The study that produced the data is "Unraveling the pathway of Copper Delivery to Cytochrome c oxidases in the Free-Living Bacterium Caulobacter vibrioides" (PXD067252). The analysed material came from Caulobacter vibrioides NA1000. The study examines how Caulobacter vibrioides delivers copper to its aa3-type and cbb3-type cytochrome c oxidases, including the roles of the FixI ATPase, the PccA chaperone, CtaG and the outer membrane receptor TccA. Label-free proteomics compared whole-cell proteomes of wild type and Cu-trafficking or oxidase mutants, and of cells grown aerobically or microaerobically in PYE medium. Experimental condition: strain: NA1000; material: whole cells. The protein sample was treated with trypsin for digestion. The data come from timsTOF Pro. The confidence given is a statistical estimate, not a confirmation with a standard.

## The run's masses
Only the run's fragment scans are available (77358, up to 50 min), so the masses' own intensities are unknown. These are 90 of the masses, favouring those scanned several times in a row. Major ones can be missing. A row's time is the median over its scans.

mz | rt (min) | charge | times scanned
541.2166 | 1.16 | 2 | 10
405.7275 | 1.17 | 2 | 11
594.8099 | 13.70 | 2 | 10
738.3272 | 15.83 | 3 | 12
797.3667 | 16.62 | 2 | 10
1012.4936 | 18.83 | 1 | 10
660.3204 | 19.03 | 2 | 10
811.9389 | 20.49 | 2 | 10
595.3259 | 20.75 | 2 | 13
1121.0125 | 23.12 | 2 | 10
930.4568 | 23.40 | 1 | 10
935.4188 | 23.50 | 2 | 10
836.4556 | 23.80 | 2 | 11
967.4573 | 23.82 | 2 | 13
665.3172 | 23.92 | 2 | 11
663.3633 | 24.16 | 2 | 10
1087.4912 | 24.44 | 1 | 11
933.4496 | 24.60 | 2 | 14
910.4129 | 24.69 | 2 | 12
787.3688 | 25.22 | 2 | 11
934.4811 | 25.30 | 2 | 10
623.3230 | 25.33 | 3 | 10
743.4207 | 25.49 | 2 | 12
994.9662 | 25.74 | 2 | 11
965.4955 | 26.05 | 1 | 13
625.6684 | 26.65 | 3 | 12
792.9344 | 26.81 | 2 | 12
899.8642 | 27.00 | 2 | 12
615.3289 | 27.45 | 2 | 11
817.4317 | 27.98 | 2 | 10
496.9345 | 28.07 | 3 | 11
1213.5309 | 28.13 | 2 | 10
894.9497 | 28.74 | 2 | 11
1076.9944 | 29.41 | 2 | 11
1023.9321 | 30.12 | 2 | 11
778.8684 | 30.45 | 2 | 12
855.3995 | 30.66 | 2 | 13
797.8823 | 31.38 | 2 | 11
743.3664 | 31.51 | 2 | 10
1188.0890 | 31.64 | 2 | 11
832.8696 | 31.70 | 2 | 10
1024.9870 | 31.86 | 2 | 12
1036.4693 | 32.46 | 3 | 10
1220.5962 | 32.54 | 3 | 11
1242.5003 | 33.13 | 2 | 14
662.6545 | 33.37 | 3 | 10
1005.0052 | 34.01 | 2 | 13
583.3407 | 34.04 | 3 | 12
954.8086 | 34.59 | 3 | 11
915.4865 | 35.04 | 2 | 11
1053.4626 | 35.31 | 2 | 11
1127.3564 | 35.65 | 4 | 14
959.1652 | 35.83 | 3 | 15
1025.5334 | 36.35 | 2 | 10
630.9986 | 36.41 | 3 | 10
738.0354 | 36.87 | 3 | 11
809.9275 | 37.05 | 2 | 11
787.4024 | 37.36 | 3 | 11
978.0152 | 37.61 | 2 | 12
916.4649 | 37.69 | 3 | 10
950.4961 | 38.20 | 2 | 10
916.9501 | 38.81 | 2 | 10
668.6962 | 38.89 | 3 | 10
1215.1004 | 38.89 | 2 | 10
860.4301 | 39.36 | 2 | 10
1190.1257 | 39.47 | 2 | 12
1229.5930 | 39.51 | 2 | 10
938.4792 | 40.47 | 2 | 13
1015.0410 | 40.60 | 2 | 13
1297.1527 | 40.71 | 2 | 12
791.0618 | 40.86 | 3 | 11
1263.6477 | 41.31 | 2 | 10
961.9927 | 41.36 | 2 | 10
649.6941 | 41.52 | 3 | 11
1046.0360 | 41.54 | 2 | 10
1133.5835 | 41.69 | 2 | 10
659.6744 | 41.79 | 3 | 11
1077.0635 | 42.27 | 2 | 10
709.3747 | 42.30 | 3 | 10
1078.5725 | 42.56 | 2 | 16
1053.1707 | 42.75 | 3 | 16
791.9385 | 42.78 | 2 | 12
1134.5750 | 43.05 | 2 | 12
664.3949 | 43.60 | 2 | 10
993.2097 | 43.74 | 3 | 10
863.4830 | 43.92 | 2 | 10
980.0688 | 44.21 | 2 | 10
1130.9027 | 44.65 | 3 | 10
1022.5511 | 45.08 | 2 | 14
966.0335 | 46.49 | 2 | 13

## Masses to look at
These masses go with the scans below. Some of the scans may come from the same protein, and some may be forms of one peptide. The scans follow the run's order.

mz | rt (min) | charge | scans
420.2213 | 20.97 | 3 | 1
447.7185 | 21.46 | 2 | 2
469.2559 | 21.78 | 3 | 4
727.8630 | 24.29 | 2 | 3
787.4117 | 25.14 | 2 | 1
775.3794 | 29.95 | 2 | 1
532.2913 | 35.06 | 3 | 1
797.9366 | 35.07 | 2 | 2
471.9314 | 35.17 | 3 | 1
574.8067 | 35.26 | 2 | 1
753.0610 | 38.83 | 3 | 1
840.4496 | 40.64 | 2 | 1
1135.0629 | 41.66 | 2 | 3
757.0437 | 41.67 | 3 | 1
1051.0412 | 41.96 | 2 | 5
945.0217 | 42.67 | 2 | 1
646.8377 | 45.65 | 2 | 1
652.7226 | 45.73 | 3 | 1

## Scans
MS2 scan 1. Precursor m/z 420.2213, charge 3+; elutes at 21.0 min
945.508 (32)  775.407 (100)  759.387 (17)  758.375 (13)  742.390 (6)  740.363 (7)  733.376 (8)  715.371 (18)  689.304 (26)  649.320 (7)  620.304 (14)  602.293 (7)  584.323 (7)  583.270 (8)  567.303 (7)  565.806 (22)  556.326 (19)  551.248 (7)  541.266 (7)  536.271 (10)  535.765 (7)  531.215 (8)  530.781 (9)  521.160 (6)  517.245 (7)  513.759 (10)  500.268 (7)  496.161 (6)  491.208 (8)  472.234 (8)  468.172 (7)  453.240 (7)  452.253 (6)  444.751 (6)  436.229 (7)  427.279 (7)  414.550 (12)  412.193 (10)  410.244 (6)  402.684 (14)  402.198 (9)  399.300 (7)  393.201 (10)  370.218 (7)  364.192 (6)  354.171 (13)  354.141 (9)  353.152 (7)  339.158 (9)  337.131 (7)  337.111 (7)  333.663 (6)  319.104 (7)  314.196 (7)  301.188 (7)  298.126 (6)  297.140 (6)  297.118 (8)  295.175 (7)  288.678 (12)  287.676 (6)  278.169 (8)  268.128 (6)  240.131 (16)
Peptide: QANGISDELRR
Confidence in the match: 90%
Marked peaks: 278.17 y(4)-H2O++ | 297.12 b(3)-NH3+ | 314.20 y(2)-NH3+ | 353.15 b(4)-H2O+ | 354.14 b(4)-NH3+ | 414.55 precursor-NH3+++ | 427.28 y(3)-NH3+ | 436.23 y(7)-NH3++ | 444.75 y(7)++ | 556.33 y(4)-NH3+ | 565.81 y(10)++ | 758.38 y(6)-NH3+ | 775.41 y(6)+ | 945.51 y(8)+

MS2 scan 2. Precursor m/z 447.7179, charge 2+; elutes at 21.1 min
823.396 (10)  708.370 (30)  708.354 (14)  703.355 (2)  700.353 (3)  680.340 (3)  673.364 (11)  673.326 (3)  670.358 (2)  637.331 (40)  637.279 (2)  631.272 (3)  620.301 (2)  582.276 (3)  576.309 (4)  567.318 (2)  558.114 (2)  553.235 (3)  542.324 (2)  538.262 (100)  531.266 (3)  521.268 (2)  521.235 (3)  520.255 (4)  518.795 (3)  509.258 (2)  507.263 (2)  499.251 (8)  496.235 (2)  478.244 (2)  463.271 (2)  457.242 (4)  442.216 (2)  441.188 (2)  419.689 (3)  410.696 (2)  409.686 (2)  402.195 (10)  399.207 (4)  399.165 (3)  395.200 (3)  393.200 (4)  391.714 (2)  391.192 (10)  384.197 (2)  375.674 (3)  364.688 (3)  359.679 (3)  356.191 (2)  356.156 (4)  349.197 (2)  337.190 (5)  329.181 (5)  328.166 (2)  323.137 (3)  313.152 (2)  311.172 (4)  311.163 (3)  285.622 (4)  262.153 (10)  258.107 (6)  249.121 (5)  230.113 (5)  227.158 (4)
Peptide: ADAVFESR
Confidence in the match: 99%
Marked peaks: 230.11 a(3)+ | 258.11 b(3)+ | 262.15 y(2)+ | 391.19 y(3)+ | 520.26 y(4)-H2O+ | 521.24 y(4)-NH3+ | 538.26 y(4)+ | 620.30 y(5)-NH3+ | 637.33 y(5)+ | 708.37 y(6)+ | 823.40 y(7)+

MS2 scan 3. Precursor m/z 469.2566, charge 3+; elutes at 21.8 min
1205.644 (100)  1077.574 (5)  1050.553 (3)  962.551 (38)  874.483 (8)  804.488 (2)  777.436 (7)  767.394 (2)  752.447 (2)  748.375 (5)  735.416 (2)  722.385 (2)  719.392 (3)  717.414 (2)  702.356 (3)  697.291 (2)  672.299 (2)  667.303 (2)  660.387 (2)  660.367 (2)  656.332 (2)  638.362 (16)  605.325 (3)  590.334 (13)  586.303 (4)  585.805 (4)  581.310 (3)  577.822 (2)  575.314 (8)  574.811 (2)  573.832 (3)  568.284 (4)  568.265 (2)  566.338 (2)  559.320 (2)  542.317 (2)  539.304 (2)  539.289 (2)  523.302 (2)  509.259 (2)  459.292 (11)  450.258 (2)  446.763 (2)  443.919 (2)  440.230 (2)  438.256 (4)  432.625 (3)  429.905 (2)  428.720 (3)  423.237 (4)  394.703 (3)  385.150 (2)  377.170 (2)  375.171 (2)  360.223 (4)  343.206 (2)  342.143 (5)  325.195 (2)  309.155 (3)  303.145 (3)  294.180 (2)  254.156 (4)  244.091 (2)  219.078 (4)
Peptide: SLGADAPRPTPPAR
Confidence in the match: 90%
Marked peaks: 244.09 int GAD | 325.20 y(3)-H2O+ | 343.21 y(3)+ | 423.24 y(4)-NH3+ | 523.30 y(5)-H2O+ | 539.29 y(10)++ | 574.81 y(11)++ | 638.36 y(6)+ | 777.44 y(7)-NH3+ | 874.48 y(8)-NH3+ | 962.55 y(9)+ | 1077.57 y(10)+ | 1205.64 y(12)+

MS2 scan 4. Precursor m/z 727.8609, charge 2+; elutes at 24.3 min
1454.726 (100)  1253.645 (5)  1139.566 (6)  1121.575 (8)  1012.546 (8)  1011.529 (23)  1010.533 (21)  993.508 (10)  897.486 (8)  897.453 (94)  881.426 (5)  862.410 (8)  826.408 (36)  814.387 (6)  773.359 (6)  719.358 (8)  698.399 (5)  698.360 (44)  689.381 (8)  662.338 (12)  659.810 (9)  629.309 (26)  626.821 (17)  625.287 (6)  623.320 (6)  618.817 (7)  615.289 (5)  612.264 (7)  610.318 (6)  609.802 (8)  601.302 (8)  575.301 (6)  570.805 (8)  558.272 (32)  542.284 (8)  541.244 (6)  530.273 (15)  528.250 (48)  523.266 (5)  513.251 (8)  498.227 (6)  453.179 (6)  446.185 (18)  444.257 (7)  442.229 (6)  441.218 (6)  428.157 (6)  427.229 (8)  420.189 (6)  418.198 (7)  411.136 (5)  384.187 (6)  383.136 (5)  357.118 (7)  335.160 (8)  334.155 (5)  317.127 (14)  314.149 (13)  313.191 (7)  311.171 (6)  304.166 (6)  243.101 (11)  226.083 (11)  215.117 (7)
Peptide: MANQLAQGLSHER
Confidence in the match: 99%
Marked peaks: 304.17 y(2)+ | 317.13 b(3)+ | 427.23 int ANQL | 428.16 b(4)-NH3+ | 441.22 y(3)+ | 528.25 y(4)+ | 530.27 a(5)+ | 541.24 b(5)-NH3+ | 558.27 b(5)+ | 623.32 y(5)-H2O+ | 626.82 y(11)++ | 629.31 b(6)+ | 662.34 y(12)++ | 698.36 y(6)+ | 719.36 precursor-NH3++ | 814.39 b(8)+ | 826.41 y(7)+ | 897.45 y(8)+ | 993.51 y(9)-NH3+ | 1010.53 y(9)+ | 1011.53 y(9)+ isotope | 1121.58 y(10)-NH3+

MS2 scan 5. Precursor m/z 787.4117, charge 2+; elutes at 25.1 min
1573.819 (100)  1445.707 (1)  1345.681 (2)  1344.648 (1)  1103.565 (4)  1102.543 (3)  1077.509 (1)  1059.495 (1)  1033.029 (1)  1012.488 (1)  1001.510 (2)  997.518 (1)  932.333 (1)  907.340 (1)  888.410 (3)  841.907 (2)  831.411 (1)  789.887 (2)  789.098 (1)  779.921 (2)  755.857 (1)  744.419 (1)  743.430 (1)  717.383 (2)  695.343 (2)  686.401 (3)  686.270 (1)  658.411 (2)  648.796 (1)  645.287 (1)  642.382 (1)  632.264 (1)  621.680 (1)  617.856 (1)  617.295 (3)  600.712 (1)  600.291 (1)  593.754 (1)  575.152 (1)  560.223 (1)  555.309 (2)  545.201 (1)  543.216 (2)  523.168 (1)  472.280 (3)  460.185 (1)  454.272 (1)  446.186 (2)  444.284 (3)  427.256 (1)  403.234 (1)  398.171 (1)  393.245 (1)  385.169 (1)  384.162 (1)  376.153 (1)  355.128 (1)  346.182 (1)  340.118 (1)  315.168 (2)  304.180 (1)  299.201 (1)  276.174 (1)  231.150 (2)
Peptide: KTLETIGDVAENQR
Confidence in the match: 90%
Marked peaks: 454.27 b(4)-H2O+ | 472.28 b(4)+ | 555.31 b(5)-H2O+ | 617.30 y(5)+ | 658.41 a(6)+ | 686.40 b(6)+ | 743.43 b(7)+ | 831.41 y(7)+ | 888.41 y(8)+ | 1001.51 y(9)+ | 1102.54 y(10)+ | 1344.65 y(12)+ | 1445.71 y(13)+ | 1573.82 precursor+

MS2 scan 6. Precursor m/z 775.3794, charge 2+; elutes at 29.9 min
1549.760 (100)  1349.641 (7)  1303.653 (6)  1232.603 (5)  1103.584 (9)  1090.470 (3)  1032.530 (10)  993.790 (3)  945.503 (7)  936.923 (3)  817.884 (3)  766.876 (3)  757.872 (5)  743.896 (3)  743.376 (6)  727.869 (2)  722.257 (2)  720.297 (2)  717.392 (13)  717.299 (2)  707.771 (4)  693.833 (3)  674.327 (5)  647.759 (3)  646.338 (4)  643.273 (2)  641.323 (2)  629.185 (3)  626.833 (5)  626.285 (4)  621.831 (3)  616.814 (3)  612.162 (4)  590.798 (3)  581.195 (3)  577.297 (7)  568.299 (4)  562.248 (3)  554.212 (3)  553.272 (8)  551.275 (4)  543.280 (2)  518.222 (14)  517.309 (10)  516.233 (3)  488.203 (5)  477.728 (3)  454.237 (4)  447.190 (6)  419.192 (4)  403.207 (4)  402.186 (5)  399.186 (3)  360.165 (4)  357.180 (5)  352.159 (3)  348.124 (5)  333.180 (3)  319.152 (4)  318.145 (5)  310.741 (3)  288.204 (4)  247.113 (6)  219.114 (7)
Peptide: M(ox)VAEASDLAETQLR
Confidence in the match: 99%
Marked peaks: 219.11 a(2)+ | 247.11 b(2)+ | 288.20 y(2)+ | 318.15 b(3)+ | 447.19 b(4)+ | 517.31 y(4)+ | 518.22 b(5)+ | 543.28 y(10)-H2O++ | 616.81 y(11)++ | 717.39 y(6)+ | 720.30 b(7)+ | 766.88 precursor-NH3++ | 945.50 y(8)+ | 1032.53 y(9)+ | 1103.58 y(10)+ | 1232.60 y(11)+ | 1303.65 y(12)+ | 1549.76 precursor+

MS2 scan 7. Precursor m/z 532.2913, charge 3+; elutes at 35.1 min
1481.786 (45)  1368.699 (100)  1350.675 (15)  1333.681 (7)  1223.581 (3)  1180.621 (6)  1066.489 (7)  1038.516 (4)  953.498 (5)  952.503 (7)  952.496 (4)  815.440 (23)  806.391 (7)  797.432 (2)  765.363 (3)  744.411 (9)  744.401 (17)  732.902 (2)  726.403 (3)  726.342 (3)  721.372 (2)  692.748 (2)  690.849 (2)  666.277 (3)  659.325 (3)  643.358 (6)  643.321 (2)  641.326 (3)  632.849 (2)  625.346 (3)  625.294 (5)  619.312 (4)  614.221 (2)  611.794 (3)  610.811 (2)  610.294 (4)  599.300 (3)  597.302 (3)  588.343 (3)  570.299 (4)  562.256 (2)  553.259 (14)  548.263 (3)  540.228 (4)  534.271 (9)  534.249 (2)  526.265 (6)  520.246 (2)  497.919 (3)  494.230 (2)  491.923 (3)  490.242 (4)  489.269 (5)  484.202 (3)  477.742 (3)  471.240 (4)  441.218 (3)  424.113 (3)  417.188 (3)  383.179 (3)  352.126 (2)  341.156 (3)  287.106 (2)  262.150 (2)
Peptide: LLSTIDHATGPWGVK
Confidence in the match: 99%
Marked peaks: 534.27 y(10)++ | 625.35 b(6)-H2O+ | 641.33 y(12)++ | 643.36 b(6)+ | 726.40 y(7)-H2O+ | 744.40 y(7)+ | 797.43 y(8)-H2O+ | 815.44 y(8)+ | 952.50 b(9)+ | 1180.62 y(11)+ | 1350.68 y(13)-H2O+ | 1368.70 y(13)+ | 1481.79 y(14)+

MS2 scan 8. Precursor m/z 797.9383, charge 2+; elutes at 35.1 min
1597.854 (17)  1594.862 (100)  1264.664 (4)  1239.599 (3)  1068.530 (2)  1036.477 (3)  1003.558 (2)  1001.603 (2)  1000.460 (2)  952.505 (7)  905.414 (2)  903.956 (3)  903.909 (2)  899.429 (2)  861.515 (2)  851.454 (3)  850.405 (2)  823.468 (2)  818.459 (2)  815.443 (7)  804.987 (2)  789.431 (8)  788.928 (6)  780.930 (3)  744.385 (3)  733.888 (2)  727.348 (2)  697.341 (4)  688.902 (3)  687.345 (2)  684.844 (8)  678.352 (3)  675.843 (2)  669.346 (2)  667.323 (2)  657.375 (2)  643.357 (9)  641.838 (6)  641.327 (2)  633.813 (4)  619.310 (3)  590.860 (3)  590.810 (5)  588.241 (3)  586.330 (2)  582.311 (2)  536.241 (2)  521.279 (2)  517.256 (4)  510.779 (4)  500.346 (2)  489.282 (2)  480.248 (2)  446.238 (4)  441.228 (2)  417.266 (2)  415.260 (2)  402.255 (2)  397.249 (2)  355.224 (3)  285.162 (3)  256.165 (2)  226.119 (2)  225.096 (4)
Same neutral mass as scan 7, at another charge and at about the same time. Recurring here: scan 7's b(6)+, b(9)+, y(7)+, y(8)+ and y(12)++.
Peptide: LLSTIDHATGPWGVK
Confidence in the match: 99%
Marked peaks: 397.25 b(4)-H2O+ | 415.26 b(4)+ | 489.28 y(4)+ | 586.33 y(5)+ | 590.81 y(11)++ | 641.33 y(12)++ | 643.36 b(6)+ | 675.84 y(13)-H2O++ | 684.84 y(13)++ | 744.39 y(7)+ | 788.93 precursor-H2O++ | 789.43 precursor-NH3++ | 815.44 y(8)+ | 823.47 a(8)+ | 851.45 b(8)+ | 952.51 b(9)+

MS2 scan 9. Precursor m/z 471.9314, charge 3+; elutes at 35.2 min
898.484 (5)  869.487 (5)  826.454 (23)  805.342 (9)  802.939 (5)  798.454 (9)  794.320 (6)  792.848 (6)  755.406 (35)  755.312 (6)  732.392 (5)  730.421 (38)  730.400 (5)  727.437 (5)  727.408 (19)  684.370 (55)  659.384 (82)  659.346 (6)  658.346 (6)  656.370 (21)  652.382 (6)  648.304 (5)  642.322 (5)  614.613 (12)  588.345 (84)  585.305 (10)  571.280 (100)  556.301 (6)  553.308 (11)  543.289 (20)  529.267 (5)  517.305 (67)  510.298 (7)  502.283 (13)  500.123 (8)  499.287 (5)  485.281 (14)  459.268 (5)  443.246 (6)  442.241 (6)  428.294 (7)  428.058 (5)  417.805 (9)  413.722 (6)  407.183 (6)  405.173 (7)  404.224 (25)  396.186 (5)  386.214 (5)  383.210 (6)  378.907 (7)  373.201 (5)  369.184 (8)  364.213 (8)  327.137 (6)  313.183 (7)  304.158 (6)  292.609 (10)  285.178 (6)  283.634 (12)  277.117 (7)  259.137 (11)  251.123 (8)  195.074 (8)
Peptide: GRIDEIAAALQTR
Confidence in the match: 99%
Marked peaks: 259.14 y(2)-NH3+ | 386.21 y(3)-H2O+ | 404.22 y(3)+ | 413.72 b(8)++ | 442.24 b(4)+ | 517.31 y(4)+ | 543.29 a(5)+ | 571.28 b(5)+ | 588.35 y(5)+ | 656.37 a(6)+ | 659.38 y(6)+ | 684.37 b(6)+ | 727.41 a(7)+ | 730.42 y(7)+ | 755.41 b(7)+ | 826.45 b(8)+

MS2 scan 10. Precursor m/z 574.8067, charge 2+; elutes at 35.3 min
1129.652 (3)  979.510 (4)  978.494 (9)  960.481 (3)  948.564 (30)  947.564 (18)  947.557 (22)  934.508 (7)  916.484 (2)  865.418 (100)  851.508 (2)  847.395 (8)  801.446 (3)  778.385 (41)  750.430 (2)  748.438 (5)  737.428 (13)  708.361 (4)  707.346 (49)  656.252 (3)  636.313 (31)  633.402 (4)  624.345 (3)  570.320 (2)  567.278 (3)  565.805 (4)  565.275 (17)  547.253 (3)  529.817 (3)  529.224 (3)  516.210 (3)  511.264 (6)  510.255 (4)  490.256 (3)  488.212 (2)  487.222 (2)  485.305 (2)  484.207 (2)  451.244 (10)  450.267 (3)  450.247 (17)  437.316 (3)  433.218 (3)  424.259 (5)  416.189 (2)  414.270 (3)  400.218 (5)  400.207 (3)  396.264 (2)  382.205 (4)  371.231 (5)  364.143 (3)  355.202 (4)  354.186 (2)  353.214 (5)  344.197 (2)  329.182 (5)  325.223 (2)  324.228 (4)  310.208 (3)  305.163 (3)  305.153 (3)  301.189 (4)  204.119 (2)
Peptide: GLISAAADQFR
Confidence in the match: 99%
Marked peaks: 305.16 y(2)-NH3+ | 353.21 b(4)-H2O+ | 371.23 b(4)+ | 424.26 b(5)-H2O+ | 433.22 y(8)++ | 450.25 y(3)+ | 565.28 y(4)+ | 565.81 precursor-H2O++ | 636.31 y(5)+ | 707.35 y(6)+ | 778.39 y(7)+ | 865.42 y(8)+ | 960.48 y(9)-H2O+ | 978.49 y(9)+

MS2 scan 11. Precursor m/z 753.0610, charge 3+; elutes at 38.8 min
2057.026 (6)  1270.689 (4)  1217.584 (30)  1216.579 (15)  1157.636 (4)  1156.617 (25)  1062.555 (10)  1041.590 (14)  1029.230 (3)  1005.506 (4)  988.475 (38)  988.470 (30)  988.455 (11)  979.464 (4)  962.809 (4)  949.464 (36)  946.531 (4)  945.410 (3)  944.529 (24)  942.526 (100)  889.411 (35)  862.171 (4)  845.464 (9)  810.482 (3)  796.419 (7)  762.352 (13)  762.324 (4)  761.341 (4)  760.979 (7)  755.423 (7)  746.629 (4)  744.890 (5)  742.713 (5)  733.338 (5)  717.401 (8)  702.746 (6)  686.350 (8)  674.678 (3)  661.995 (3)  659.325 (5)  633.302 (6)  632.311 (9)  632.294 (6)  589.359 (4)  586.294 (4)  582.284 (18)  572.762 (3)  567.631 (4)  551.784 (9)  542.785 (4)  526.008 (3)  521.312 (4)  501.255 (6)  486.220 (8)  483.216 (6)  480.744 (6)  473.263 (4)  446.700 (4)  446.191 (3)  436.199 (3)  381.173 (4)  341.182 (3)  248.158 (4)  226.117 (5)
Peptide: RVNMMEQVLDVPQQEVITK
Confidence in the match: 99%
Marked peaks: 226.12 int PQ | 248.16 y(2)+ | 381.17 b(6)++ | 436.20 b(7)-H2O++ | 473.26 a(4)+ | 483.22 int PQQE | 486.22 b(8)-NH3++ | 501.26 b(4)+ | 582.28 int PQQEV | 589.36 y(5)+ | 632.29 b(5)+ | 717.40 y(6)+ | 761.34 b(6)+ | 845.46 y(7)+ | 889.41 b(7)+ | 942.53 y(8)+ | 988.47 b(8)+ | 1005.51 b(17)++ | 1041.59 y(9)+ | 1156.62 y(10)+ | 1216.58 b(10)+

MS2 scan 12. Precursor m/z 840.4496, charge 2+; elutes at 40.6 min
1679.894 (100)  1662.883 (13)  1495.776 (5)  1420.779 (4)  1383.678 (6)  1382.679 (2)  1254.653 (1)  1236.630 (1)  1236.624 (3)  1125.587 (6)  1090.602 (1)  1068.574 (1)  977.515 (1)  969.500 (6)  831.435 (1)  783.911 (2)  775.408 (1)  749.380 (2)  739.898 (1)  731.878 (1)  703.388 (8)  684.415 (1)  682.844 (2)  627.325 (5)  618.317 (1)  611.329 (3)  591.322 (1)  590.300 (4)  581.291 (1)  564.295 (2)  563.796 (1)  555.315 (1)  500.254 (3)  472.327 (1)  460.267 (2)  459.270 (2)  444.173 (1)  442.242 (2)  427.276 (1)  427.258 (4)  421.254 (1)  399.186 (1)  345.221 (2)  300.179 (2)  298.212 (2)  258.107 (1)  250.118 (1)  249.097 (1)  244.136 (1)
Peptide: IAIEQGVEHLMNAVR
Confidence in the match: 99%
Marked peaks: 298.21 b(3)+ | 345.22 y(3)+ | 427.26 b(4)+ | 442.24 y(4)-NH3+ | 459.27 y(4)+ | 555.32 b(5)+ | 590.30 y(5)+ | 611.33 b(11)++ | 618.32 y(11)-H2O++ | 627.33 y(11)++ | 682.84 y(12)-H2O++ | 703.39 y(6)+ | 775.41 y(14)-NH3++ | 783.91 y(14)++ | 831.44 precursor-H2O++ | 969.50 y(8)+ | 977.52 b(9)+ | 1068.57 y(9)+ | 1090.60 b(10)+ | 1125.59 y(10)+ | 1236.62 y(11)-NH3+ | 1382.68 y(12)+ | 1495.78 y(13)+ | 1679.89 precursor+

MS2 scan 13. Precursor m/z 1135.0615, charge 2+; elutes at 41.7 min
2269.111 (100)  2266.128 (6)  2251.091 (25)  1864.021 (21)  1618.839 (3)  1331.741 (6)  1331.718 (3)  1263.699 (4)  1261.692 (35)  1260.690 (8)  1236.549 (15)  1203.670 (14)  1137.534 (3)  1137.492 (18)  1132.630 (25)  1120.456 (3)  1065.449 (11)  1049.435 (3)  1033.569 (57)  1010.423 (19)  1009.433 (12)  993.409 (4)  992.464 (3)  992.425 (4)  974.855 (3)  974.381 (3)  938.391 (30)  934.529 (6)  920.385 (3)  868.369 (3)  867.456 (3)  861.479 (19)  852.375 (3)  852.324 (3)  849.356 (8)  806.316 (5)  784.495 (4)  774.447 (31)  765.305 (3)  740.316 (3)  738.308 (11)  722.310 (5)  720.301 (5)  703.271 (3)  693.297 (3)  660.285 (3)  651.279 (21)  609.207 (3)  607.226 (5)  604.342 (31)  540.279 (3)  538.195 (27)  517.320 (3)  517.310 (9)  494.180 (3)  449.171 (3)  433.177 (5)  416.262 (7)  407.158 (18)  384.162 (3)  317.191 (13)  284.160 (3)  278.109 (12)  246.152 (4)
Peptide: NYEMLSEAAGAVTASGISTVAAR
Confidence in the match: 99%
Marked peaks: 246.15 y(2)+ | 278.11 b(2)+ | 317.19 y(3)+ | 407.16 b(3)+ | 416.26 y(4)+ | 517.31 y(5)+ | 538.20 b(4)+ | 604.34 y(6)+ | 651.28 b(5)+ | 720.30 b(6)-H2O+ | 738.31 b(6)+ | 774.45 y(8)+ | 849.36 b(7)-H2O+ | 861.48 y(9)+ | 920.39 b(8)-H2O+ | 938.39 b(8)+ | 1009.43 b(9)+ | 1033.57 y(11)+ | 1049.44 b(10)-NH3+ | 1120.46 b(11)-NH3+ | 1132.63 y(12)+ | 1137.49 b(11)+ | 1203.67 y(13)+ | 1236.55 b(12)+ | 1260.69 y(14)+ | 1331.72 y(15)+ | 1618.84 y(18)+ | 2269.11 precursor+

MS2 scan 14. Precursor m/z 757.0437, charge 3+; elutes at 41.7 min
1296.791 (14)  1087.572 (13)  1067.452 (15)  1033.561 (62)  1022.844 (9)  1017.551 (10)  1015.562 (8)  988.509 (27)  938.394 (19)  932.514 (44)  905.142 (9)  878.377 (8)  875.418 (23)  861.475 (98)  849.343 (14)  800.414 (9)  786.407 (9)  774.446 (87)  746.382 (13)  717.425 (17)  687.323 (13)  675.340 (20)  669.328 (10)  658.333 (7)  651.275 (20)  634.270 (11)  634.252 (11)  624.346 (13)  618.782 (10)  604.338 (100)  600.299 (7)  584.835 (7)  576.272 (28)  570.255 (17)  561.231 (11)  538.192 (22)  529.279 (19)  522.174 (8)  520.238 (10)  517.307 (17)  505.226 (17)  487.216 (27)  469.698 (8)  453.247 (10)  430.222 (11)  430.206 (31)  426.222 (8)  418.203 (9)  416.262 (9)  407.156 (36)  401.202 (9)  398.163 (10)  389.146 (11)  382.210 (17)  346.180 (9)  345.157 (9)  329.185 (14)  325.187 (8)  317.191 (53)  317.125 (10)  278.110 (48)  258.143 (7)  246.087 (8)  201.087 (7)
Same neutral mass as scan 13, in a different charge state and at about the same time. The peaks in common include that scan's b(8)+, y(3)+, y(4)+, y(5)+, y(6)+, y(8)+, y(9)+ and y(11)+.
Peptide: NYEMLSEAAGAVTASGISTVAAR
Confidence in the match: 99%
Marked peaks: 201.09 int EA | 258.14 int SGI | 278.11 b(2)+ | 317.19 y(3)+ | 389.15 b(3)-H2O+ | 401.20 int LSEA | 407.16 b(3)+ | 416.26 y(4)+ | 517.31 y(5)+ | 538.19 b(4)+ | 604.34 y(6)+ | 634.25 b(5)-NH3+ | 651.28 b(5)+ | 717.43 y(7)+ | 774.45 y(8)+ | 849.34 b(7)-H2O+ | 861.48 y(9)+ | 932.51 y(10)+ | 938.39 b(8)+ | 1015.56 y(11)-H2O+ | 1033.56 y(11)+

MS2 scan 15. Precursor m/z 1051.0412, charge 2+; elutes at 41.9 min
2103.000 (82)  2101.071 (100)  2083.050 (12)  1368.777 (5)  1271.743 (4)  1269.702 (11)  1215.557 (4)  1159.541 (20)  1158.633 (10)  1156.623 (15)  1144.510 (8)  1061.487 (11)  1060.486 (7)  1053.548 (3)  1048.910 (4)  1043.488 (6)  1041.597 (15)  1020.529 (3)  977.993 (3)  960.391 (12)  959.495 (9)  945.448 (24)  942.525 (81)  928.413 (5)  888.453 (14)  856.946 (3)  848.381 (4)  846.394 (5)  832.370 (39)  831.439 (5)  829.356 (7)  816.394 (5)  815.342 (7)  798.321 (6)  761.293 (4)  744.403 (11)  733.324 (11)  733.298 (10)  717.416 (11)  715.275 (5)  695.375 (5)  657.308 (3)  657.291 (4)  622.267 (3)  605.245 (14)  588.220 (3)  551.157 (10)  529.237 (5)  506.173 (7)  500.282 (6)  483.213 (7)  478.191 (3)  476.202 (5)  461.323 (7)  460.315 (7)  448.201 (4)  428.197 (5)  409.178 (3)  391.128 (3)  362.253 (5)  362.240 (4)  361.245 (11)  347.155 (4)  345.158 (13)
Compared with scan 11, the neutral mass is about 156.09 Da lighter. The peaks in common include scan 11's y(6)+, y(8)+, y(9)+ and y(10)+. Moved by the same mass: that scan's b(4)+ to 345.16 (b(3)+ here), b(5)+ to 476.20 (b(4)+ here), b(6)+ to 605.25 (b(5)+ here), b(8)+ to 832.37 (b(7)+ here), b(10)+ to 1060.49 (b(9)+ here).
Peptide: VNMMEQVLDVPQQEVITK
Confidence in the match: 99%
Marked peaks: 345.16 b(3)+ | 361.25 y(3)+ | 460.32 y(4)+ | 476.20 b(4)+ | 506.17 int NMME | 588.22 b(5)-NH3+ | 605.25 b(5)+ | 695.38 int PQQEVI | 717.42 y(6)+ | 733.30 b(6)+ | 815.34 b(7)-NH3+ | 832.37 b(7)+ | 942.53 y(8)+ | 945.45 b(8)+ | 1041.60 y(9)+ | 1060.49 b(9)+ | 1156.62 y(10)+ | 1159.54 b(10)+ | 1269.70 y(11)+ | 1368.78 y(12)+ | 2101.07 precursor+
Likely co-fragmented peptide: M(ox)NEC(cam)PLGAAALAGSPFPIDR/2 at m/z 1052.00, with 391.13 b(3)+ | 500.28 y(4)+ | 551.16 b(4)+ | 744.40 y(6)+ | 761.29 b(6)+ | 831.44 y(7)+ | 888.45 y(8)+ | 959.50 y(9)+ | 960.39 b(9)+ | 1144.51 b(11)+ | 1215.56 b(12)+

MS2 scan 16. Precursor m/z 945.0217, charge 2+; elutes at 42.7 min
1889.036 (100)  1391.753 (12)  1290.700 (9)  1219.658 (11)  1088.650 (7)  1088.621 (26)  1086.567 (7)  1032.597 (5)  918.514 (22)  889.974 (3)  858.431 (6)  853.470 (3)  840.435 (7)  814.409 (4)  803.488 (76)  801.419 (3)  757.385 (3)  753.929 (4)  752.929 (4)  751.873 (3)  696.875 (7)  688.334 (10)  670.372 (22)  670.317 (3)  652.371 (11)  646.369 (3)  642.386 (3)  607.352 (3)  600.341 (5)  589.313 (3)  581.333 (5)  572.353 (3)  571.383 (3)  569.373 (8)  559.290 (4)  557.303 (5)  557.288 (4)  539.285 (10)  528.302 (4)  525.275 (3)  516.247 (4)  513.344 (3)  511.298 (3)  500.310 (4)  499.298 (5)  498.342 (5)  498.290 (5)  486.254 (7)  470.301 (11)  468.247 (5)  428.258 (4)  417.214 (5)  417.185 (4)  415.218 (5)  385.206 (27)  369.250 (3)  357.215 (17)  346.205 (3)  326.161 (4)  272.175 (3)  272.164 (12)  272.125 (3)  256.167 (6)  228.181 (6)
Peptide: LAAEITAMGIDPHALLPR
Confidence in the match: 99%
Marked peaks: 256.17 b(3)+ | 272.13 int AAE | 272.18 y(2)+ | 357.22 a(4)+ | 385.21 b(4)+ | 415.22 int AEIT | 417.21 int ITAM | 498.29 b(5)+ | 498.34 y(4)+ | 569.37 y(5)+ | 581.33 b(6)-H2O+ | 642.39 a(7)+ | 652.37 b(7)-H2O+ | 670.37 b(7)+ | 752.93 y(14)++ | 801.42 b(8)+ | 803.49 y(7)+ | 840.44 b(9)-H2O+ | 858.43 b(9)+ | 918.51 y(8)+ | 1086.57 b(11)+ | 1088.62 y(10)+ | 1219.66 y(11)+ | 1290.70 y(12)+ | 1391.75 y(13)+ | 1889.04 precursor+

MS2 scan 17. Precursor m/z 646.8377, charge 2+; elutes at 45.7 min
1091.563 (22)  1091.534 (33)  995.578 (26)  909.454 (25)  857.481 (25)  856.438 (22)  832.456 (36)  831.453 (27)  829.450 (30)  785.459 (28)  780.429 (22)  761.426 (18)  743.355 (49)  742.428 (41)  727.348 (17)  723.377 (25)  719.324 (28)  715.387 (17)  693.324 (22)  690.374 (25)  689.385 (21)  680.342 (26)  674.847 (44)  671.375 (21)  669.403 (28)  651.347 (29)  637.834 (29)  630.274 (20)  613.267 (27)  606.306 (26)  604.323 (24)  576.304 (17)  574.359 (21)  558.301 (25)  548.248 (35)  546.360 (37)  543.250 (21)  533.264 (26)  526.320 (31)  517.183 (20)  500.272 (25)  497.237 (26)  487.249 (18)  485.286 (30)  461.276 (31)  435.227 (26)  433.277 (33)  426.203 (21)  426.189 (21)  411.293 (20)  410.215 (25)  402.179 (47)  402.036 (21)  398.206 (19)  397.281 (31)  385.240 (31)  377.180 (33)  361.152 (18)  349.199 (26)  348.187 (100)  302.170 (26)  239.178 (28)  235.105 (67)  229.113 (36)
Peptide: AYLLLDAASGDLA
Confidence in the match: 99%
Marked peaks: 235.11 b(2)+ | 348.19 b(3)+ | 433.28 a(4)+ | 461.28 b(4)+ | 533.26 y(6)+ | 546.36 a(5)+ | 574.36 b(5)+ | 637.83 precursor-H2O++ | 671.38 b(6)-H2O+ | 689.39 b(6)+ | 719.32 y(8)+ | 742.43 b(7)-H2O+ | 831.45 b(8)+

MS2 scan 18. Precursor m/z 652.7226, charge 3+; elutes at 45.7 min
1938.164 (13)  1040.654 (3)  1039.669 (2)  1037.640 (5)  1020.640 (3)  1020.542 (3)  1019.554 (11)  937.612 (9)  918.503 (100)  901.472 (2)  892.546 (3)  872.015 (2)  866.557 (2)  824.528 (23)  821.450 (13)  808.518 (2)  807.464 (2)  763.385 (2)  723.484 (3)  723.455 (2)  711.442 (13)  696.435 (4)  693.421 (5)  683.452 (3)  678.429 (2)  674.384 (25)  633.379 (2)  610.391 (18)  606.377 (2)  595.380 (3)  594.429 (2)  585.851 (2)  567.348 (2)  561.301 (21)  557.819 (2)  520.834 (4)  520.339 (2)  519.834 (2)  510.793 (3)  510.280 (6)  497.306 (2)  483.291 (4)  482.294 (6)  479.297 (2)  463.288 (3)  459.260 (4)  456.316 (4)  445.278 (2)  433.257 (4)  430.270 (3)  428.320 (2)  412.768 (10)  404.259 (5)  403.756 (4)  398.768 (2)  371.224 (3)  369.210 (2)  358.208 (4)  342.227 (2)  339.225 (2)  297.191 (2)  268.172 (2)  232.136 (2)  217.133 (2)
Peptide: TLKPGITILTPFLETVGR
Confidence in the match: 99%
Marked peaks: 297.19 b(6)-NH3++ | 403.76 b(8)-H2O++ | 404.26 b(8)-NH3++ | 412.77 b(8)++ | 459.26 int LTPF | 479.30 b(5)-H2O+ | 497.31 b(5)+ | 510.28 y(9)++ | 519.83 b(10)++ | 520.34 b(10)++ isotope | 557.82 y(10)-H2O++ | 561.30 y(5)+ | 595.38 int PGITIL | 610.39 b(6)+ | 633.38 b(12)-NH3++ | 674.38 y(6)+ | 693.42 b(7)-H2O+ | 711.44 b(7)+ | 807.46 y(15)++ | 821.45 y(7)+ | 824.53 b(8)+ | 901.47 y(8)-NH3+ | 918.50 y(8)+ | 937.61 b(9)+ | 1019.55 y(9)+ | 1020.64 b(10)-H2O+

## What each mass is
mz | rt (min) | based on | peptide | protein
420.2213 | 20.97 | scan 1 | QANGISDELRR | tipN
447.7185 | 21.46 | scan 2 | ADAVFESR | tipN
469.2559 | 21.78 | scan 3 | SLGADAPRPTPPAR | Protein QmcA (A0A0H3CDE5)
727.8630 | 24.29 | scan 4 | MANQLAQGLSHER | tipN
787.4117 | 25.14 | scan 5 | KTLETIGDVAENQR | tipN
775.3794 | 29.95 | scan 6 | M(ox)VAEASDLAETQLR | tipN
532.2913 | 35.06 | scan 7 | LLSTIDHATGPWGVK | Protein QmcA (A0A0H3CDE5)
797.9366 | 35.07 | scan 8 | LLSTIDHATGPWGVK | Protein QmcA (A0A0H3CDE5)
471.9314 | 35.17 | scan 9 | GRIDEIAAALQTR | tipN
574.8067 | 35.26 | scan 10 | GLISAAADQFR | tipN
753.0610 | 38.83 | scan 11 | RVNMMEQVLDVPQQEVITK | Protein QmcA (A0A0H3CDE5)
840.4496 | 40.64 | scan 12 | IAIEQGVEHLMNAVR | tipN
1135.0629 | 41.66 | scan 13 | NYEMLSEAAGAVTASGISTVAAR | tipN
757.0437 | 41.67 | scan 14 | NYEMLSEAAGAVTASGISTVAAR | tipN
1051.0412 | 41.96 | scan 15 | VNMMEQVLDVPQQEVITK | Protein QmcA (A0A0H3CDE5)
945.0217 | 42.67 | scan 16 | LAAEITAMGIDPHALLPR | tipN
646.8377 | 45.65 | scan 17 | AYLLLDAASGDLA | tipN
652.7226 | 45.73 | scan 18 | TLKPGITILTPFLETVGR | Protein QmcA (A0A0H3CDE5)

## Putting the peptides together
- Scans 1, 2, 4, 5, 6, 9, 10, 12, 13, 14, 16 and 17: 11 peptides of Polar localization protein TipN (tipN, A0A0H3C899). These scans cover residues 206-216, 284-296, 323-336, 451-461, 480-493, 543-550, 617-631, 651-673, 771-801 and 870-882 of its 882 residues.
- Scans 3, 7, 8, 11, 15 and 18: 5 peptides of Protein QmcA (CCNA_03485, A0A0H3CDE5). These scans cover residues 41-77, 140-154 and 298-311 of its 324 residues.